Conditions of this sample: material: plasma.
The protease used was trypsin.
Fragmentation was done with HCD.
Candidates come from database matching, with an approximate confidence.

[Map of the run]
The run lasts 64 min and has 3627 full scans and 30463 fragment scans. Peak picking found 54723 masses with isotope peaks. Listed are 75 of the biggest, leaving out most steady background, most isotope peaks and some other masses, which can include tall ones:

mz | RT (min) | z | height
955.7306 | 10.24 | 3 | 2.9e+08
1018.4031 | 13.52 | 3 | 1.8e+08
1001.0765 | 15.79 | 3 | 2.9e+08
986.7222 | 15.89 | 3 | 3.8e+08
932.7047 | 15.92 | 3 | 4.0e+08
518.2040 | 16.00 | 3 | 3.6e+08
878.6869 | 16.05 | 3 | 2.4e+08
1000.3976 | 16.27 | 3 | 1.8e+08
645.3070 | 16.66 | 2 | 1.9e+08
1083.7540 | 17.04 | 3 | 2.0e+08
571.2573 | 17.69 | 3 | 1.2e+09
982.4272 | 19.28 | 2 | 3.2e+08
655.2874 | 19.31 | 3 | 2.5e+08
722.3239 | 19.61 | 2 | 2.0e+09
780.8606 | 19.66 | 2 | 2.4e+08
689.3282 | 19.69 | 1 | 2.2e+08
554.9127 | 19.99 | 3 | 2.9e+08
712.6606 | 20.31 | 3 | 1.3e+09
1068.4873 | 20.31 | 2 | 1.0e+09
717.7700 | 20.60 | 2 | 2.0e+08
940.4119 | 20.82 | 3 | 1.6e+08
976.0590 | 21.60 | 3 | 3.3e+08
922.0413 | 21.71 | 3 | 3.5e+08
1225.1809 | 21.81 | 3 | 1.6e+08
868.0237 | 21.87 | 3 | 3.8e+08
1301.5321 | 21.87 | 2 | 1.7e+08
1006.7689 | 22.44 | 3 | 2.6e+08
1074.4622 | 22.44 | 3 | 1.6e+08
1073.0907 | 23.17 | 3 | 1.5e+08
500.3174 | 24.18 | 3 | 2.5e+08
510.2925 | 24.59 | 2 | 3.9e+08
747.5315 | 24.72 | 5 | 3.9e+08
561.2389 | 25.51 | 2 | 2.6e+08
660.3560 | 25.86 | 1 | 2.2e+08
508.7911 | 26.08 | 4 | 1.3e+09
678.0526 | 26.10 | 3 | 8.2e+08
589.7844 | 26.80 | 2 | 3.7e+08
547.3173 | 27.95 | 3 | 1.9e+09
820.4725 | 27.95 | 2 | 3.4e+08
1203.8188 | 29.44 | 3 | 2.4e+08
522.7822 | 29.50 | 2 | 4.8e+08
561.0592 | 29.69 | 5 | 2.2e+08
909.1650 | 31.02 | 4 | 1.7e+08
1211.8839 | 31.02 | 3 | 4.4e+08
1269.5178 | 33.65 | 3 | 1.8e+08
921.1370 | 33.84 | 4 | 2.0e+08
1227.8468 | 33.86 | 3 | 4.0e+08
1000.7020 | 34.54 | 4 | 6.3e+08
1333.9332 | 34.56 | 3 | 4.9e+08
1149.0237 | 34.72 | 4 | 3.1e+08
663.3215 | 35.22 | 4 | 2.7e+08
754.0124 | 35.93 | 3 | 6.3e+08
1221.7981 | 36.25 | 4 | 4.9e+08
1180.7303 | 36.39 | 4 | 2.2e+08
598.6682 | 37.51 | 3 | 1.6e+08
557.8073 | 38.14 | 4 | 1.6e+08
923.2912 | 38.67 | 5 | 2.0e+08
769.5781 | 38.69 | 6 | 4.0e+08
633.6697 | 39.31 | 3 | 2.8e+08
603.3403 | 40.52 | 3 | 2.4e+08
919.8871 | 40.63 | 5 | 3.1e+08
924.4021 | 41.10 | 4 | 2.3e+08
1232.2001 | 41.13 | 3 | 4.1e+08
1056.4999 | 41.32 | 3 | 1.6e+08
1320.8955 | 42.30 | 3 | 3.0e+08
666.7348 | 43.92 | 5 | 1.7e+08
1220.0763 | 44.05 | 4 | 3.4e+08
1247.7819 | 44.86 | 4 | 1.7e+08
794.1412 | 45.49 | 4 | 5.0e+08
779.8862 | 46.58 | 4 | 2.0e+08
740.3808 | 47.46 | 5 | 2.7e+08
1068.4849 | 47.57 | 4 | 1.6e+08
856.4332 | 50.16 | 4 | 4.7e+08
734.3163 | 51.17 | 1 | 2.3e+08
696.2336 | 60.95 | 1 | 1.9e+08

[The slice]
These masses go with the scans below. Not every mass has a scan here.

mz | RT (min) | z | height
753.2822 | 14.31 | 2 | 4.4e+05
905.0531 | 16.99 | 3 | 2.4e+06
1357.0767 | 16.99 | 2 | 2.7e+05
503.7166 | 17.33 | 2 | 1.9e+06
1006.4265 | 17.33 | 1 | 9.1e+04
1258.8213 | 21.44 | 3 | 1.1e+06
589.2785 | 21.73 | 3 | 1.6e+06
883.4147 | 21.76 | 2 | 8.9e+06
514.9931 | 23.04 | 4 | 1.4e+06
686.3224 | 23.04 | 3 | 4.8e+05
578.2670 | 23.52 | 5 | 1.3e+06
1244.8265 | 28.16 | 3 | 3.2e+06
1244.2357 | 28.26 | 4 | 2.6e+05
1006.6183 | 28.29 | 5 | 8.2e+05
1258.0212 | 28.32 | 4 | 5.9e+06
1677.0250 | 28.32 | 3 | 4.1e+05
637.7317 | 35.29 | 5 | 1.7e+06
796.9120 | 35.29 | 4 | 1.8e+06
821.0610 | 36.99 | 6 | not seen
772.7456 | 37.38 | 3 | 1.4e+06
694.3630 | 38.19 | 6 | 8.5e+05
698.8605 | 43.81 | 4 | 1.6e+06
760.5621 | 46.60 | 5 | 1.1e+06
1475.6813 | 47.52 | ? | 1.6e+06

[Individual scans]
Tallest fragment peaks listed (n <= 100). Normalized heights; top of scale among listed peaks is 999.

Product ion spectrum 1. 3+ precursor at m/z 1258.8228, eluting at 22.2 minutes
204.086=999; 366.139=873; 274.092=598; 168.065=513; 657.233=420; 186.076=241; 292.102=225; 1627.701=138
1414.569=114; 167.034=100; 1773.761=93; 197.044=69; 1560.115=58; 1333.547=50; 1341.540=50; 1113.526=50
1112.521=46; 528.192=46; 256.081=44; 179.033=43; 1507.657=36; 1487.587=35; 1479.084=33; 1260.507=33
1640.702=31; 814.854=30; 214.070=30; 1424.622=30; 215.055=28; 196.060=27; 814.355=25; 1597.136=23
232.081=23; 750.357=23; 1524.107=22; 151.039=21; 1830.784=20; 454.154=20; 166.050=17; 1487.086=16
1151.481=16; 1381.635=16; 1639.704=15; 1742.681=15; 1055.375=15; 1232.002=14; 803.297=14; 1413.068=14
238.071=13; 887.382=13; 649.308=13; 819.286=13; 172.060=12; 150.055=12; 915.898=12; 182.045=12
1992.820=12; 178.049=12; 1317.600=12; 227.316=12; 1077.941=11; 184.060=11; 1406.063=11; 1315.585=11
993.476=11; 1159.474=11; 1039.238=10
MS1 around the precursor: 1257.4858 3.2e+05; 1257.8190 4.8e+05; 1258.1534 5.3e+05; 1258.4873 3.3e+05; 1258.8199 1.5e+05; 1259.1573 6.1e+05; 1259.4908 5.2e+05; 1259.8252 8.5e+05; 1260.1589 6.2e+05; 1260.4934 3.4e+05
Fragment assignments: -
Likeliest peptide: unknown

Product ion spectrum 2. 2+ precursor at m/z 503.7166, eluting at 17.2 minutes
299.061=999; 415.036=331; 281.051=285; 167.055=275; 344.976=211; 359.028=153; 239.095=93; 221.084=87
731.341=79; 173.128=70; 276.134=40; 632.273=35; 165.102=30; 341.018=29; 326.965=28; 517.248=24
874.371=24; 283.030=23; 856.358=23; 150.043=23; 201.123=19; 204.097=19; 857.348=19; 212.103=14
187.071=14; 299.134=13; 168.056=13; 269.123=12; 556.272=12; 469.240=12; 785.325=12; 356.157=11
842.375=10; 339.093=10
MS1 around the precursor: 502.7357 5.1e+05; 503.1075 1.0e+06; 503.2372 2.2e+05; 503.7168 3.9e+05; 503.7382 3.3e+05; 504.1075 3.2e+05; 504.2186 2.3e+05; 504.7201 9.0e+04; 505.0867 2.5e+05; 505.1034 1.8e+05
Fragment assignments:
204.097 → y2
201.123 → b2
469.240 → b5
556.272 → b6
874.371 → b9
187.071 → y2-NH3
785.325 → b8-H2O
856.358 → b9-H2O
857.348 → b9-NH3
173.128 → a2
Likeliest peptide: SLGPNSC[Carbamidomethyl]SAN
ID confidence: 0.90

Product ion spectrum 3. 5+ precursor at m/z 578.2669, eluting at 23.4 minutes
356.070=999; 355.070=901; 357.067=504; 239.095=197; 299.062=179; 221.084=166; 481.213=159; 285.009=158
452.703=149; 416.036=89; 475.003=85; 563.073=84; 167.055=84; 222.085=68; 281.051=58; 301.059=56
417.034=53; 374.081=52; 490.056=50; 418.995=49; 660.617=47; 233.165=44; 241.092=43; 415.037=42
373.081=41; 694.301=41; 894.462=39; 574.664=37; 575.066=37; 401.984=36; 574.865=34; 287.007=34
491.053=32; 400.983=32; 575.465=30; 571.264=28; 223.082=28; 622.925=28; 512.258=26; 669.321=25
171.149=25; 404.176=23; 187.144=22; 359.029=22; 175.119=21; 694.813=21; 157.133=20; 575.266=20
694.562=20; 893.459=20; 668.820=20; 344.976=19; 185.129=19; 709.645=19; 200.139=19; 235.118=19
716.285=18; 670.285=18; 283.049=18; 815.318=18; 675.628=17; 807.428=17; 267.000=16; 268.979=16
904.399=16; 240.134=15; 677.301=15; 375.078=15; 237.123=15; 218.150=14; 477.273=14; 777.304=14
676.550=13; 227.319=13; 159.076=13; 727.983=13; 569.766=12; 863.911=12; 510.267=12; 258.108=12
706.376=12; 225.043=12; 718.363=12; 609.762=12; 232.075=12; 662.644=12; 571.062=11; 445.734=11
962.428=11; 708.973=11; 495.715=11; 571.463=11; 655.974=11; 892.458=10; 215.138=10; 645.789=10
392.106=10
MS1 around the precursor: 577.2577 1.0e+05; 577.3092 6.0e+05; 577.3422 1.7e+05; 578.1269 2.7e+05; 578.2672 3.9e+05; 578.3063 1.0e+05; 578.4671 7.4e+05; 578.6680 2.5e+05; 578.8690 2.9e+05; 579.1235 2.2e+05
Fragment assignments:
218.150 → y2
670.285 → y5
404.176 → y6++
904.399 → y7
452.703 → y7++
622.925 → y15+++
660.617 → y16+++
694.301 → y17+++
727.983 → y18+++
185.129 → b2
706.376 → b6
807.428 → b7
863.911 → b14++
200.139 → y2-H2O
445.734 → b8-H2O++
157.133 → a2
574.664 → parent-H2O^5
574.865 → parent-NH3^5
575.066 → parent-NH3^5 iso1
575.266 → parent-NH3^5 iso2
575.465 → parent-NH3^5 iso3
Likeliest peptide: LAKTYETTLEK[Carbamidomethyl]C[Carbamidomethyl]C[Carbamidomethyl]AAADPHEC[Carbamidomethyl]YAK
ID confidence: 0.25
Alternatives: LAKTYETTLE[Carbamidomethyl]KC[Carbamidomethyl]C[Carbamidomethyl]AAADPHEC[Carbamidomethyl]YAK 0.10
Same sequence; the site is what is uncertain.

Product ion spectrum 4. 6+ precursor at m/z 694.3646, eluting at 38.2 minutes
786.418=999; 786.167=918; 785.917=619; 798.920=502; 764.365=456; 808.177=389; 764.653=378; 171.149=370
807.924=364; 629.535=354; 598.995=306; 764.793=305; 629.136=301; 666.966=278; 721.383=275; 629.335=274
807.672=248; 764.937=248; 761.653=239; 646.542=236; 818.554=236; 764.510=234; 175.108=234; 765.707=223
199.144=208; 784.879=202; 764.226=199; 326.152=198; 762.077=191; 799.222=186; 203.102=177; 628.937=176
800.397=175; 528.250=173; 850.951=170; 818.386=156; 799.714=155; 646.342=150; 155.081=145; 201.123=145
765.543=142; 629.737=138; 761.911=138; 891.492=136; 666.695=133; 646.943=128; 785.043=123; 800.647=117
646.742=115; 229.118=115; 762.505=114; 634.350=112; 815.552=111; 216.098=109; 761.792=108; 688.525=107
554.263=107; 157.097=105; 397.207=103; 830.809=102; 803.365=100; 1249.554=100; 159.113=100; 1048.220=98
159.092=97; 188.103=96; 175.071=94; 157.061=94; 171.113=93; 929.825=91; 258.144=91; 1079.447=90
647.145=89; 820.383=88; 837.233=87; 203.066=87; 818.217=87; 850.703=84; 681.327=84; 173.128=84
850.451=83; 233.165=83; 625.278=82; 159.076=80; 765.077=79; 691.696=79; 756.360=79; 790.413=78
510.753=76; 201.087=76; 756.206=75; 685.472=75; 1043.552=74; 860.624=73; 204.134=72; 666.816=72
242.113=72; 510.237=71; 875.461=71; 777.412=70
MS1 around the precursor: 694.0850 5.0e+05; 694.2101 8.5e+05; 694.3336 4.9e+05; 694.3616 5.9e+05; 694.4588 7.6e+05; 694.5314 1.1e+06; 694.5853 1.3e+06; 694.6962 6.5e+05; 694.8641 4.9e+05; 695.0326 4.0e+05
Fragment assignments: -
Likeliest peptide: no reliable match

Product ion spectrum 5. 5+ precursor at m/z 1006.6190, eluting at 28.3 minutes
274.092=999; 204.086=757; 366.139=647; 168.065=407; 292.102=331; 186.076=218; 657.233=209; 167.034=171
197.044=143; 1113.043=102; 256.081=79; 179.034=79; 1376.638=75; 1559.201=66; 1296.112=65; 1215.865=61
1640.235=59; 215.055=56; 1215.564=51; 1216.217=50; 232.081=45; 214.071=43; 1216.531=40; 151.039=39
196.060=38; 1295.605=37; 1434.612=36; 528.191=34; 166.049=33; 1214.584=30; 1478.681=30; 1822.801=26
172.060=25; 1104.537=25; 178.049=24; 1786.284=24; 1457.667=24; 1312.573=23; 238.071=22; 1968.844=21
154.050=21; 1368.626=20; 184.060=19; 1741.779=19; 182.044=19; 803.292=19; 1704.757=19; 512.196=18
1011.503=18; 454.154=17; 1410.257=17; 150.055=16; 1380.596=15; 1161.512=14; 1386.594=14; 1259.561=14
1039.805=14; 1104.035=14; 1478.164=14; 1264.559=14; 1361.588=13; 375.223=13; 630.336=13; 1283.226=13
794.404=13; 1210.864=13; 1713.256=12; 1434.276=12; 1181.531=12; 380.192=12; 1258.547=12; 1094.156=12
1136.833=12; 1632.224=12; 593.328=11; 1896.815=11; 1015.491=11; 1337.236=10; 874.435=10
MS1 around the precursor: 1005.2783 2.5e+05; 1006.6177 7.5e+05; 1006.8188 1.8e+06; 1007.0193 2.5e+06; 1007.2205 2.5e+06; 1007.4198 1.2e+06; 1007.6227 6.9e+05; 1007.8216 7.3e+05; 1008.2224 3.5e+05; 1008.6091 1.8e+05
Fragment assignments:
375.223 → y3
593.328 → y5
794.404 → y7
380.192 → b3
630.336 → b5
1015.491 → b8
168.065 → oxonium HexNAc-2H2O
186.076 → oxonium HexNAc-H2O
204.086 → oxonium HexNAc
274.092 → oxonium NeuAc-H2O
292.102 → oxonium NeuAc
366.139 → oxonium HexHexNAc
512.196 → oxonium HexHexNAcFuc
528.191 → oxonium Hex2HexNAc
657.233 → oxonium HexHexNAcNeuAc
1011.503 → Y0++
1113.043 → Y1++
1214.584 → Y2++
1295.605 → Y3++
1376.638 → Y4++
1457.667 → Y5++
1296.112 → Y3++ iso1
Likeliest peptide: ELHHLQEQN[Glycan:HexNAc5Hex6Fuc1NeuAc3]VSNAFLDK
ID confidence: 0.90

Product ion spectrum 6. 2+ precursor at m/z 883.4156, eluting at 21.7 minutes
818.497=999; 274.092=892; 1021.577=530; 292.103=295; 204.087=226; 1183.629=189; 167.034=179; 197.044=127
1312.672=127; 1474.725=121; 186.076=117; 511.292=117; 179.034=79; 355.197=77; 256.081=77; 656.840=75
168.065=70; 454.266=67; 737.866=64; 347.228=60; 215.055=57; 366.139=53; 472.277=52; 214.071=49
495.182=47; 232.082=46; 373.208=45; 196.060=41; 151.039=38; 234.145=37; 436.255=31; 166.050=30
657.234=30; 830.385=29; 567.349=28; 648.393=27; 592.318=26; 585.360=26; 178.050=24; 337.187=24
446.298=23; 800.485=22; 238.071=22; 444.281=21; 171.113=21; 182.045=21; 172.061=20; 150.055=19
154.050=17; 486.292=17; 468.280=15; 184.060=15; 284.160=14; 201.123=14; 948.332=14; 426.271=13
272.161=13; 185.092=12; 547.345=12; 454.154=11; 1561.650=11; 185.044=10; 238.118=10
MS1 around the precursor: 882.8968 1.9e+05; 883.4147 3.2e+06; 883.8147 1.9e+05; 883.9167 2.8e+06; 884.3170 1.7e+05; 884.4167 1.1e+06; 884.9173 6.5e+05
Fragment assignments:
234.145 → y2
347.228 → y3
446.298 → y4
547.345 → y5
648.393 → y6
171.113 → b2
272.161 → b3
373.208 → b4
472.277 → b5
585.360 → b6
355.197 → b4-H2O
454.266 → b5-H2O
567.349 → b6-H2O
444.281 → a5
168.065 → oxonium HexNAc-2H2O
186.076 → oxonium HexNAc-H2O
204.087 → oxonium HexNAc
274.092 → oxonium NeuAc-H2O
292.103 → oxonium NeuAc
366.139 → oxonium HexHexNAc
511.292 → Y1++
657.234 → oxonium HexHexNAcNeuAc
818.497 → Y0
1021.577 → Y1
201.123 → internal-TV
Likeliest peptide: VATTVISK + O-linked sugar of composition HexNAc1Hex1NeuAc2 (+947.323 Da) (site open)
ID confidence: 0.90

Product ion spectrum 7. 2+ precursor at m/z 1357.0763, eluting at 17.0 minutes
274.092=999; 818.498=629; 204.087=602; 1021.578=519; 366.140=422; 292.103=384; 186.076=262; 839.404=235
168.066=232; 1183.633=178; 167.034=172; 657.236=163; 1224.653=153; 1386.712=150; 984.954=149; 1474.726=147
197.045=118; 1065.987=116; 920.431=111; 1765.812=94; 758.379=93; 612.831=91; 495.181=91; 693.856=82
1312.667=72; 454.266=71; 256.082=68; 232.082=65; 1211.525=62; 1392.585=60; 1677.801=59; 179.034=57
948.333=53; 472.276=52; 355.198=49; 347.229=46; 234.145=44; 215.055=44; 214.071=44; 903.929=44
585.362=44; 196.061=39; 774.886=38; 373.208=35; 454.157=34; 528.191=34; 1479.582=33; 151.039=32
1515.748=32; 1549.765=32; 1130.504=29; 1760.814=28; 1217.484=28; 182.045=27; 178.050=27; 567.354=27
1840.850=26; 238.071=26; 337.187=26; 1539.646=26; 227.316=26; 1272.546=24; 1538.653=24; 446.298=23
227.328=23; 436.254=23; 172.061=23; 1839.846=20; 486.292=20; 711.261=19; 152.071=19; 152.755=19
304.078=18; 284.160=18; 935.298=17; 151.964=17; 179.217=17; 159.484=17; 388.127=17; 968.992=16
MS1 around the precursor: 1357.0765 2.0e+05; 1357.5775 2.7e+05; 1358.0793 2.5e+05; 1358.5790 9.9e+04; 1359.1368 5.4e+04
Fragment assignments:
234.145 → y2
347.229 → y3
446.298 → y4
373.208 → b4
472.276 → b5
585.362 → b6
355.198 → b4-H2O
454.266 → b5-H2O
567.354 → b6-H2O
168.066 → oxonium HexNAc-2H2O
186.076 → oxonium HexNAc-H2O
204.087 → oxonium HexNAc
274.092 → oxonium NeuAc-H2O
292.103 → oxonium NeuAc
366.140 → oxonium HexHexNAc
528.191 → oxonium Hex2HexNAc
657.236 → oxonium HexHexNAcNeuAc
818.498 → Y0
1021.578 → Y1
Likeliest peptide: VATTVISK and O-linked sugar of composition HexNAc2Hex2NeuAc4 (+1894.646 Da), position not fixed by the fragments
ID confidence: 0.90

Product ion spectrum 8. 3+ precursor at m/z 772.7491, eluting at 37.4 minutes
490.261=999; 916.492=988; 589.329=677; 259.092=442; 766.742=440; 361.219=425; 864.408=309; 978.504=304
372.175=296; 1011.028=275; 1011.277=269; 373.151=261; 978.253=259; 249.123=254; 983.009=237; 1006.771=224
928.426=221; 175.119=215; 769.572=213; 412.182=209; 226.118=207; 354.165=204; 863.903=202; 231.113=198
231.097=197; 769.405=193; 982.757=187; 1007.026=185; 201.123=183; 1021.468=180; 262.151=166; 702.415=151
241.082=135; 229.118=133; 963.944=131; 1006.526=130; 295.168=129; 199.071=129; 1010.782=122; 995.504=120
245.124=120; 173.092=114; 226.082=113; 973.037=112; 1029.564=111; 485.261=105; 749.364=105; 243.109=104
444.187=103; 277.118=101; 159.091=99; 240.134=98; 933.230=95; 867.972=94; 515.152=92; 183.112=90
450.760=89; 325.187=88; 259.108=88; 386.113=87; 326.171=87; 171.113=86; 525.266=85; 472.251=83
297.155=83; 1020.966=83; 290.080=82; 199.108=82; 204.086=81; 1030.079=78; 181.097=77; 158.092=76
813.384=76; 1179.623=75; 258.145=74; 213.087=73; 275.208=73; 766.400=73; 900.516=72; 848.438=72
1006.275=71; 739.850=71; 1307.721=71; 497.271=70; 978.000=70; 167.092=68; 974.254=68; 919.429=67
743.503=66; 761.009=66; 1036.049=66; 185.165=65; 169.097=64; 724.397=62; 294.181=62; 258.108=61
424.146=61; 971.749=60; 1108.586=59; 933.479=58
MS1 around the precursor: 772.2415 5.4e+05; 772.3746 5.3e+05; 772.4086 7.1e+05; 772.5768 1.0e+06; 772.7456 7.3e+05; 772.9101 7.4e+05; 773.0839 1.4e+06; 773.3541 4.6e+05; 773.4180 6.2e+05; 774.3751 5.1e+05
Fragment assignments:
275.208 → y2
749.364 → y6
848.438 → y7
995.504 → y8
1108.586 → y9
1179.623 → y10
1307.721 → y11
867.972 → y15++
916.492 → y16++
973.037 → y17++
259.092 → b2
372.175 → b3
485.261 → b4
258.145 → y4-H2O++
241.082 → b2-H2O
354.165 → b3-H2O
231.097 → a2
766.742 → parent-H2O+++
297.155 → internal-PAQ
412.182 → internal-PAQD
525.266 → internal-PAQDI
Likeliest peptide: EELLPAQDIKALFVSEEEKK
ID confidence: 0.99

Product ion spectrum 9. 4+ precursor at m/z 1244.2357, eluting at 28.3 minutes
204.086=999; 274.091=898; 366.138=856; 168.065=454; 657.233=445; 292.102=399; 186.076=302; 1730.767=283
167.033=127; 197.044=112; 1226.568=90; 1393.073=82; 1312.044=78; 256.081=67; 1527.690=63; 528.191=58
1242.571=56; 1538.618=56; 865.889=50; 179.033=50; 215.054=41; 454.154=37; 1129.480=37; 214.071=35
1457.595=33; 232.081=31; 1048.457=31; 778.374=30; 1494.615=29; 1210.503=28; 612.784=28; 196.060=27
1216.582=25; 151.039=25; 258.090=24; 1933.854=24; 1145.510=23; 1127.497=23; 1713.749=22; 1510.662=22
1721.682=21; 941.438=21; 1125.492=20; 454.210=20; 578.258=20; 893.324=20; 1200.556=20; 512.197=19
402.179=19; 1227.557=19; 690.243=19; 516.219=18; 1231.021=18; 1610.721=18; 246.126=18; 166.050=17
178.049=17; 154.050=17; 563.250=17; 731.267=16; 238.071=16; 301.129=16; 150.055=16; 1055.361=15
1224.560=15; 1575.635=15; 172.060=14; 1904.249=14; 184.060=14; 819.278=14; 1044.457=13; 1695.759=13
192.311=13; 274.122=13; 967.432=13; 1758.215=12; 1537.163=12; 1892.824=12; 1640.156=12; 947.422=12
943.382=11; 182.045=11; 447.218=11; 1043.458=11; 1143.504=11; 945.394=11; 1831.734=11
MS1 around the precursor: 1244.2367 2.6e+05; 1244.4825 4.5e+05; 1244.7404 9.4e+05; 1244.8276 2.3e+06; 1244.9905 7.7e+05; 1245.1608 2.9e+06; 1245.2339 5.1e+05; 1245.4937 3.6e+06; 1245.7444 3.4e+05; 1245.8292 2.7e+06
Fragment assignments:
447.218 → y4
578.258 → y5
778.374 → y7
941.438 → y8
274.122 → b2
402.179 → b3
246.126 → a2
168.065 → oxonium HexNAc-2H2O
186.076 → oxonium HexNAc-H2O
204.086 → oxonium HexNAc
274.091 → oxonium NeuAc-H2O
292.102 → oxonium NeuAc
366.138 → oxonium HexHexNAc
512.197 → oxonium HexHexNAcFuc
528.191 → oxonium Hex2HexNAc
657.233 → oxonium HexHexNAcNeuAc
865.889 → Y1++
967.432 → Y2++
1048.457 → Y3++
1129.480 → Y4++
1527.690 → Y0
1730.767 → Y1
1933.854 → Y2
Likeliest peptide: C[Carbamidomethyl]IQANYSLMENGK with an N-glycan of about 3446 Da, composition not settled
ID confidence: 0.90

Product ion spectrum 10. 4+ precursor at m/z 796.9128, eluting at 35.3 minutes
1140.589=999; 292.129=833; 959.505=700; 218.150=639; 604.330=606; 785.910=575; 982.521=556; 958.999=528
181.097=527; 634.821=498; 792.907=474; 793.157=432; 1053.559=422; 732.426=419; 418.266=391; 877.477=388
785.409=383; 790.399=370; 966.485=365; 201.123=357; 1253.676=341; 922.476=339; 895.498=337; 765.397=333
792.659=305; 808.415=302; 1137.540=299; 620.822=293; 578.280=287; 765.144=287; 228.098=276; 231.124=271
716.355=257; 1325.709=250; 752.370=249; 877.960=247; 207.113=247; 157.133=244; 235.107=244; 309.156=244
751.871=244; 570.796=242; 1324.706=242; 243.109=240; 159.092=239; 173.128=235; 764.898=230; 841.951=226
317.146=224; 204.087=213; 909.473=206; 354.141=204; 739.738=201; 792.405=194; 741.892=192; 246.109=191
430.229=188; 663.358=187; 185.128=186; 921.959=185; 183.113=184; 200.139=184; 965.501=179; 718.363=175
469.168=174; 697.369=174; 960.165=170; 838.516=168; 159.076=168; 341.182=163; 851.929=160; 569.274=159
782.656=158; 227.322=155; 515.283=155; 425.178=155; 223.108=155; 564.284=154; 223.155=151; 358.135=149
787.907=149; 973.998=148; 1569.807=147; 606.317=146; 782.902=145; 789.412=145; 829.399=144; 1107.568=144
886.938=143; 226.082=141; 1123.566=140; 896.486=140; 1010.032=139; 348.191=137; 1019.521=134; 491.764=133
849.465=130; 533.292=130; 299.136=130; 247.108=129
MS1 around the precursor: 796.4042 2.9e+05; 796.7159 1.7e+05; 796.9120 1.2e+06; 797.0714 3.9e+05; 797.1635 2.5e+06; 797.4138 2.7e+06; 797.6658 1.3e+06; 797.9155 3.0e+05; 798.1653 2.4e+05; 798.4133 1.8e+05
Fragment assignments:
218.150 → y2
418.266 → y4
533.292 → y5
604.330 → y6
732.426 → y7
895.498 → y8
982.521 → y9
491.764 → y9++
1053.559 → y10
1140.589 → y11
570.796 → y11++
1253.676 → y12
1324.706 → y13
741.892 → y15++
1569.807 → y16
785.409 → y16++
841.951 → y17++
877.477 → y18++
958.999 → y19++
922.476 → y26+++
1019.521 → y28+++
764.898 → y28++++
782.656 → y29++++
292.129 → b3
578.280 → b10++
634.821 → b11++
716.355 → b12++
751.871 → b13++
808.415 → b14++
851.929 → b15++
966.485 → b18++
200.139 → y2-H2O
201.123 → y2-NH3
515.283 → y5-H2O
965.501 → y9-NH3
1123.566 → y11-NH3
1137.540 → b10-H2O
569.274 → b10-H2O++
886.938 → b16-NH3++
921.959 → b17-H2O++
792.405 → parent-H2O++++
792.659 → parent-NH3++++
157.133 → internal-AI-CO
159.076 → internal-SA
185.128 → internal-AI
207.113 → internal-AY-CO
228.098 → internal-SSA-H2O
235.107 → internal-AY
243.109 → internal-QN
246.109 → internal-SSA
317.146 → internal-SSAA
348.191 → internal-IYA
358.135 → internal-NNE
752.370 → b13++ iso1
765.144 → y28++++ iso1
765.397 → y28++++ iso2
782.902 → y29++++ iso1
785.910 → y16++ iso1
792.907 → parent-NH3++++ iso1
793.157 → parent-NH3++++ iso2
959.505 → y19++ iso1
1325.709 → y13 iso1
Likeliest peptide: GAYQNNEIKHIYAISSAALSASYKADTVAK
ID confidence: 0.99

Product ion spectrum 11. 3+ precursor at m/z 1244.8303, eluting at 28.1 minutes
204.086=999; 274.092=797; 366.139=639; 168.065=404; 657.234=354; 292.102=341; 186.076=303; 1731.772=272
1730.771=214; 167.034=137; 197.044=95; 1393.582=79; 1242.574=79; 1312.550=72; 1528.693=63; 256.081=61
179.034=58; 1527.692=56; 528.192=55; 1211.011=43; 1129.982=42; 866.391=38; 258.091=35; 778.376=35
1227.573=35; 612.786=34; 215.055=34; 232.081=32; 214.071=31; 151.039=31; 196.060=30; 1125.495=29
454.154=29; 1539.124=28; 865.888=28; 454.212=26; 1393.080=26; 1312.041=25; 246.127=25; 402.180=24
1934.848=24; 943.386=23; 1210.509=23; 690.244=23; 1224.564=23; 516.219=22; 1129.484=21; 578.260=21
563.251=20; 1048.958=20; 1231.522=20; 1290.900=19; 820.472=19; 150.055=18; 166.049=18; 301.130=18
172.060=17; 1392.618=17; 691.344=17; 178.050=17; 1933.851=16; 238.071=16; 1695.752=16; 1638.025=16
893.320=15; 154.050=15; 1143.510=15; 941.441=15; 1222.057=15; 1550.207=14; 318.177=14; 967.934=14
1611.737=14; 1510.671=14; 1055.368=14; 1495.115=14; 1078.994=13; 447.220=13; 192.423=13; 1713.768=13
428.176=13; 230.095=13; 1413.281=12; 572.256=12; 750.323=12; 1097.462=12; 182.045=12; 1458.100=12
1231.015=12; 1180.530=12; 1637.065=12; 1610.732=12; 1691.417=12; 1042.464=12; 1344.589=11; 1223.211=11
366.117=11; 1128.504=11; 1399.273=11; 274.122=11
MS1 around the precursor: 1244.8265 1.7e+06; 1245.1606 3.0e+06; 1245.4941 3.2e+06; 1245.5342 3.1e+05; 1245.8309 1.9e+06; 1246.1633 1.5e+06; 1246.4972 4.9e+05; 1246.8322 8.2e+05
Fragment assignments:
318.177 → y3
447.220 → y4
578.260 → y5
691.344 → y6
778.376 → y7
941.441 → y8
274.122 → b2
402.180 → b3
750.323 → b6
246.127 → a2
168.065 → oxonium HexNAc-2H2O
186.076 → oxonium HexNAc-H2O
204.086 → oxonium HexNAc
274.092 → oxonium NeuAc-H2O
292.102 → oxonium NeuAc
366.139 → oxonium HexHexNAc
528.192 → oxonium Hex2HexNAc
657.234 → oxonium HexHexNAcNeuAc
865.888 → Y1++
1129.484 → Y4++
1527.692 → Y0
1730.771 → Y1
1933.851 → Y2
866.391 → Y1++ iso1
1129.982 → Y4++ iso1
1528.693 → Y0 iso1
1731.772 → Y1 iso1
1934.848 → Y2 iso1
Likeliest peptide: C[Carbamidomethyl]IQAN[Glycan:HexNAc4Hex5NeuAc2]YSLMENGK
ID confidence: 0.90

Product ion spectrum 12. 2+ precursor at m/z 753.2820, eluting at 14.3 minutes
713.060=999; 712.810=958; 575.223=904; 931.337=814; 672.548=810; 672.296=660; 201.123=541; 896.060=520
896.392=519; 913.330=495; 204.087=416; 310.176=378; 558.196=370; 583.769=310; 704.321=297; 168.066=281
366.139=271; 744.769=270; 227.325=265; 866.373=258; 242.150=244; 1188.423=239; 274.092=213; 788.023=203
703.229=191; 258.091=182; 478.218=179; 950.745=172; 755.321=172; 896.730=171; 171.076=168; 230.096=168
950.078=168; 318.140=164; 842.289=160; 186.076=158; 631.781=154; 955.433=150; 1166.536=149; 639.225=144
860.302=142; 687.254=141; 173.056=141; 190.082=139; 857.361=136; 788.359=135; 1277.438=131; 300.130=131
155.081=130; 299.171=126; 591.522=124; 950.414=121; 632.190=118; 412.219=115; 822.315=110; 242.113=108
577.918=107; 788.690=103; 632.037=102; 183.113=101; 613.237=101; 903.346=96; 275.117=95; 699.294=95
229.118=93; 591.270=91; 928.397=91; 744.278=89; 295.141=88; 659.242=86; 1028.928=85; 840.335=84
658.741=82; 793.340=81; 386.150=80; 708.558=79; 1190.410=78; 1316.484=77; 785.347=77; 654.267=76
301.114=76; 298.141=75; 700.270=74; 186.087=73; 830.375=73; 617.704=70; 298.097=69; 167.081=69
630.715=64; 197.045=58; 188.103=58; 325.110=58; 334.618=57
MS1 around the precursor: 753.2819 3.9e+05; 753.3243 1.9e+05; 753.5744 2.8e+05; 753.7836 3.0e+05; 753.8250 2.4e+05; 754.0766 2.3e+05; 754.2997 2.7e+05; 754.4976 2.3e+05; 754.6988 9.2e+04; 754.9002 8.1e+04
Fragment assignments:
190.082 → y2
318.140 → y3
575.223 → y5
1190.410 → y10
1277.438 → y11
639.225 → y11++
229.118 → b2
700.270 → b6
860.302 → b7
931.337 → b8
1188.423 → b10
1316.484 → b11
658.741 → b11++
687.254 → b12++
173.056 → y2-NH3
300.130 → y3-H2O
301.114 → y3-NH3
558.196 → y5-NH3
630.715 → y11-NH3++
298.141 → b3-H2O
842.289 → b7-H2O
913.330 → b8-H2O
201.123 → a2
903.346 → a8
744.278 → parent-H2O++
744.769 → parent-NH3++
386.150 → internal-PC[Carbamidomethyl]Q
659.242 → b11++ iso1
Likeliest peptide: EVSSC[Carbamidomethyl]HC[Carbamidomethyl]APC[Carbamidomethyl]QGN
ID confidence: 0.99

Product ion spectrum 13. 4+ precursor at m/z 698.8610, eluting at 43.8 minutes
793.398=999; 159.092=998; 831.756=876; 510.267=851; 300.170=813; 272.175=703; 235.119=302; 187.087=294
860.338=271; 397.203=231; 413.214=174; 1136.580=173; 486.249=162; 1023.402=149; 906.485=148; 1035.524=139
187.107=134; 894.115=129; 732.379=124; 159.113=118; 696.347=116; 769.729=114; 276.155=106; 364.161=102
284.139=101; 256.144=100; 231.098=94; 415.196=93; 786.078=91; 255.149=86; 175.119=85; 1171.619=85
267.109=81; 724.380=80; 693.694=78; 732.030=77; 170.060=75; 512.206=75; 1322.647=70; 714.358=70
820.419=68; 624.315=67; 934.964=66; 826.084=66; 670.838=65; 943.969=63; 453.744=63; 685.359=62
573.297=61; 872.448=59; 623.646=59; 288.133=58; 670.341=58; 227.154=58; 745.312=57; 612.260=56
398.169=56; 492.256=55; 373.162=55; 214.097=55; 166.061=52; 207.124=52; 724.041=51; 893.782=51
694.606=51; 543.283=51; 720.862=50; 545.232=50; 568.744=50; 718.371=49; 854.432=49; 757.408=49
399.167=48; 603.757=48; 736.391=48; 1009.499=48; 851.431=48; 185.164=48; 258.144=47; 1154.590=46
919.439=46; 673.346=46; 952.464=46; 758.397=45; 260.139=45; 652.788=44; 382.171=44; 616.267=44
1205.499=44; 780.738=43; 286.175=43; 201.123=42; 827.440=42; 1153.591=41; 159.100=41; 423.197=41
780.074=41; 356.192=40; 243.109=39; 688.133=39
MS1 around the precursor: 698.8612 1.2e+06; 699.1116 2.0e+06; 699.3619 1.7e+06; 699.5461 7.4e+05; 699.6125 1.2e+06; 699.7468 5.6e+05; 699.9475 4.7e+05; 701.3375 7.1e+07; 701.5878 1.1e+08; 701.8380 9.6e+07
Fragment assignments:
276.155 → y2
413.214 → y3
510.267 → y4
696.347 → y5
793.398 → y6
397.203 → y6++
906.485 → y7
453.744 → y7++
1035.524 → y8
1136.580 → y9
1322.647 → y10
919.439 → y16++
693.694 → y18+++
732.030 → y19+++
769.729 → y20+++
831.756 → y21+++
893.782 → y22+++
300.170 → b2
486.249 → b3
714.358 → b5
827.440 → b6
685.359 → b12++
943.969 → b16++
258.144 → y2-H2O
492.256 → y4-H2O
820.419 → b14-NH3++
934.964 → b16-H2O++
272.175 → a2
694.606 → parent-NH3++++
207.124 → internal-PH-CO
231.098 → internal-TE
235.119 → internal-PH
256.144 → internal-PW-CO
260.139 → internal-TW-CO
267.109 → internal-HE
284.139 → internal-PW
288.133 → internal-TW
364.161 → internal-PHE
373.162 → internal-WW
415.196 → internal-WLD
159.092 → imm(W)
894.115 → y22+++ iso1
Likeliest peptide: LWWLDLKSGAQATWTELPWPHEK
ID confidence: 0.99

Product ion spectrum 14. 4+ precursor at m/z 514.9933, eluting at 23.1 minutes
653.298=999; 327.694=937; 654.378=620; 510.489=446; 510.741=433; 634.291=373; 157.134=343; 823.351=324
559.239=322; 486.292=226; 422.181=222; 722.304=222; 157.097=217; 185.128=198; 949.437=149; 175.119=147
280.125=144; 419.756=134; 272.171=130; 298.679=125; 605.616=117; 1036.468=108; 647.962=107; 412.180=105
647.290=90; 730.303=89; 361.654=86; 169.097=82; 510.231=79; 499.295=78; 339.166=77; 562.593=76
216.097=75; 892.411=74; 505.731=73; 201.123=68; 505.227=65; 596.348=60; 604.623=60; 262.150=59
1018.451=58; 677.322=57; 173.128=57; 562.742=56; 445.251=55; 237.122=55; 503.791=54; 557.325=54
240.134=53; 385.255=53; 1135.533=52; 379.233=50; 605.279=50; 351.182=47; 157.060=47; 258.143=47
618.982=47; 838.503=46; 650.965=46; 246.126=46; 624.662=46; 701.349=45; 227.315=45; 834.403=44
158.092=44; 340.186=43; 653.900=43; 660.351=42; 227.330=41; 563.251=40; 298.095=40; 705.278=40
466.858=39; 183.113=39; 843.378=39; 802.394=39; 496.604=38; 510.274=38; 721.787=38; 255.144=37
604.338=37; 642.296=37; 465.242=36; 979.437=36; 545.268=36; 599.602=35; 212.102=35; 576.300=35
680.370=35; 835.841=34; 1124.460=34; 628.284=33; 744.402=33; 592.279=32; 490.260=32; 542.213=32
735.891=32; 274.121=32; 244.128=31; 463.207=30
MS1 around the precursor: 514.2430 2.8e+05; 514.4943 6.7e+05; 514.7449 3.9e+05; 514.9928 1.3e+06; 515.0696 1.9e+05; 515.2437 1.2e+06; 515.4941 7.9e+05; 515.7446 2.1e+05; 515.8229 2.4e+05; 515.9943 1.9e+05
Fragment assignments:
175.119 → y1
262.150 → y2
422.181 → y3
559.239 → y4
280.125 → y4++
722.304 → y5
361.654 → y5++
823.351 → y6
412.180 → y6++
505.227 → y8++
562.742 → y9++
843.378 → y13++
562.593 → y13+++
605.279 → y14+++
634.291 → y15+++
979.437 → y16++
653.298 → y16+++
157.097 → b2
244.128 → b3
1135.533 → b10
628.284 → b16+++
158.092 → y1-NH3
542.213 → y4-NH3
705.278 → y5-NH3
510.489 → parent-H2O++++
510.741 → parent-NH3++++
173.128 → internal-VT-CO
183.113 → internal-VT-H2O
201.123 → internal-VT
216.097 → internal-SQ
298.095 → internal-HC[Carbamidomethyl]
505.731 → y8++ iso1
Likeliest peptide: VGSQYRLEDSVTYHC[Carbamidomethyl]SR
ID confidence: 0.99

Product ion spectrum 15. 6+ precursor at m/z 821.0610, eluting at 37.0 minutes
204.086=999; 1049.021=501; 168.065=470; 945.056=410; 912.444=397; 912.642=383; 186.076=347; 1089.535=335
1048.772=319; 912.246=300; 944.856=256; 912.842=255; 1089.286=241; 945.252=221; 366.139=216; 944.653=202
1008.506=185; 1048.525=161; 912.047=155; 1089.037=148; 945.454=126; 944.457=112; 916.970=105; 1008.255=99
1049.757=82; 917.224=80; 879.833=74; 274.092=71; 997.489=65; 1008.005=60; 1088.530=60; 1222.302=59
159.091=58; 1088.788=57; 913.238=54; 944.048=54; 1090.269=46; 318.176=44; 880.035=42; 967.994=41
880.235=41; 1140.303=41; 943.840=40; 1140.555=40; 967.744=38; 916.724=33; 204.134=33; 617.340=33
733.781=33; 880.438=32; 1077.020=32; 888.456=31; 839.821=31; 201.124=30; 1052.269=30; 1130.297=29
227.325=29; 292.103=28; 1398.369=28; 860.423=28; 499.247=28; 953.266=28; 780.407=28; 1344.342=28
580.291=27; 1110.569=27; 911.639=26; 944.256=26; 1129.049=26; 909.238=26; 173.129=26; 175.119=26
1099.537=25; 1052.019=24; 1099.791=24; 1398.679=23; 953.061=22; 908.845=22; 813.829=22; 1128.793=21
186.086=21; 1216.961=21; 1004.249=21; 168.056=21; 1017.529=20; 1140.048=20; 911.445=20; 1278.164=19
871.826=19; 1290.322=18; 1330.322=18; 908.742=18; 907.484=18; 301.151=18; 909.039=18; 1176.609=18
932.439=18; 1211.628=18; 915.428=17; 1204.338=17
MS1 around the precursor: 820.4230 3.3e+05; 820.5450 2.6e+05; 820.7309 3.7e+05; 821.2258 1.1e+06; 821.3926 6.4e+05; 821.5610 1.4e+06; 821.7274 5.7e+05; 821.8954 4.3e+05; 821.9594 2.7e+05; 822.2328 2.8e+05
Fragment assignments:
204.134 → y2
318.176 → y3
617.340 → y5
860.423 → y7
997.489 → y8
499.247 → y8++
1110.569 → y9
907.484 → y23+++
301.151 → y3-NH3
168.065 → oxonium HexNAc-2H2O
186.076 → oxonium HexNAc-H2O
204.086 → oxonium HexNAc
366.139 → oxonium HexHexNAc
916.724 → Y1++++
1008.005 → Y3++++
1048.525 → Y4++++
1089.037 → Y5++++
159.091 → imm(W)
916.970 → Y1++++ iso1
917.224 → Y1++++ iso2
1008.255 → Y3++++ iso1
1008.506 → Y3++++ iso2
1048.772 → Y4++++ iso1
1049.021 → Y4++++ iso2
1089.286 → Y5++++ iso1
1089.535 → Y5++++ iso2
Likeliest peptide: TKPREEQYNSTYRVVSVLTVLHQDWLNGK with an N-glycan of about 1461 Da, composition not settled
ID confidence: 0.90

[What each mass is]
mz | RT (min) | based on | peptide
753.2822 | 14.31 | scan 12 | EVSSC[Carbamidomethyl]HC[Carbamidomethyl]APC[Carbamidomethyl]QGN
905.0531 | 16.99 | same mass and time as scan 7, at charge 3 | VATTVISK plus O-linked sugar of composition HexNAc2Hex2NeuAc4 (+1894.646 Da), site not determined
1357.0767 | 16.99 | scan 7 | VATTVISK with O-linked sugar of composition HexNAc2Hex2NeuAc4 (+1894.646 Da) (unlocalised)
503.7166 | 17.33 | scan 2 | SLGPNSC[Carbamidomethyl]SAN
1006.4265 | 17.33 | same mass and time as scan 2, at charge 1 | SLGPNSC[Carbamidomethyl]SAN
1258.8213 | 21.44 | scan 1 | unknown
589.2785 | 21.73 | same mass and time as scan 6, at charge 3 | VATTVISK and O-linked sugar of composition HexNAc1Hex1NeuAc2 (+947.323 Da), position not fixed by the fragments
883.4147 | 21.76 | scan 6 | VATTVISK with O-linked sugar of composition HexNAc1Hex1NeuAc2 (+947.323 Da) (unlocalised)
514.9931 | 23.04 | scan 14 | VGSQYRLEDSVTYHC[Carbamidomethyl]SR
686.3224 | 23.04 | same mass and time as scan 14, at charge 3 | VGSQYRLEDSVTYHC[Carbamidomethyl]SR
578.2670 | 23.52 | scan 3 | LAKTYETTLEK[Carbamidomethyl]C[Carbamidomethyl]C[Carbamidomethyl]AAADPHEC[Carbamidomethyl]YAK (only a guess)
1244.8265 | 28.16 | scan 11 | C[Carbamidomethyl]IQAN[Glycan:HexNAc4Hex5NeuAc2]YSLMENGK
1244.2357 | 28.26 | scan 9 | C[Carbamidomethyl]IQANYSLMENGK, glycosylated (about 3446 Da of glycan, composition uncertain)
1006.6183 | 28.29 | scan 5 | ELHHLQEQN[Glycan:HexNAc5Hex6Fuc1NeuAc3]VSNAFLDK
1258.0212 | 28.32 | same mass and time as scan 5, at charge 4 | ELHHLQEQN[Glycan:HexNAc5Hex6Fuc1NeuAc3]VSNAFLDK
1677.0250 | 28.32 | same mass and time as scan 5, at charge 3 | ELHHLQEQN[Glycan:HexNAc5Hex6Fuc1NeuAc3]VSNAFLDK
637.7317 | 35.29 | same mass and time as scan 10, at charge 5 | GAYQNNEIKHIYAISSAALSASYKADTVAK
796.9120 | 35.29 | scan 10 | GAYQNNEIKHIYAISSAALSASYKADTVAK
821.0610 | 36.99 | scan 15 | TKPREEQYNSTYRVVSVLTVLHQDWLNGK plus an N-glycan near 1461 Da; its composition is open
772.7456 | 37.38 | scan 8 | EELLPAQDIKALFVSEEEKK
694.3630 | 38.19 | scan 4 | unknown
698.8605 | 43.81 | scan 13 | LWWLDLKSGAQATWTELPWPHEK
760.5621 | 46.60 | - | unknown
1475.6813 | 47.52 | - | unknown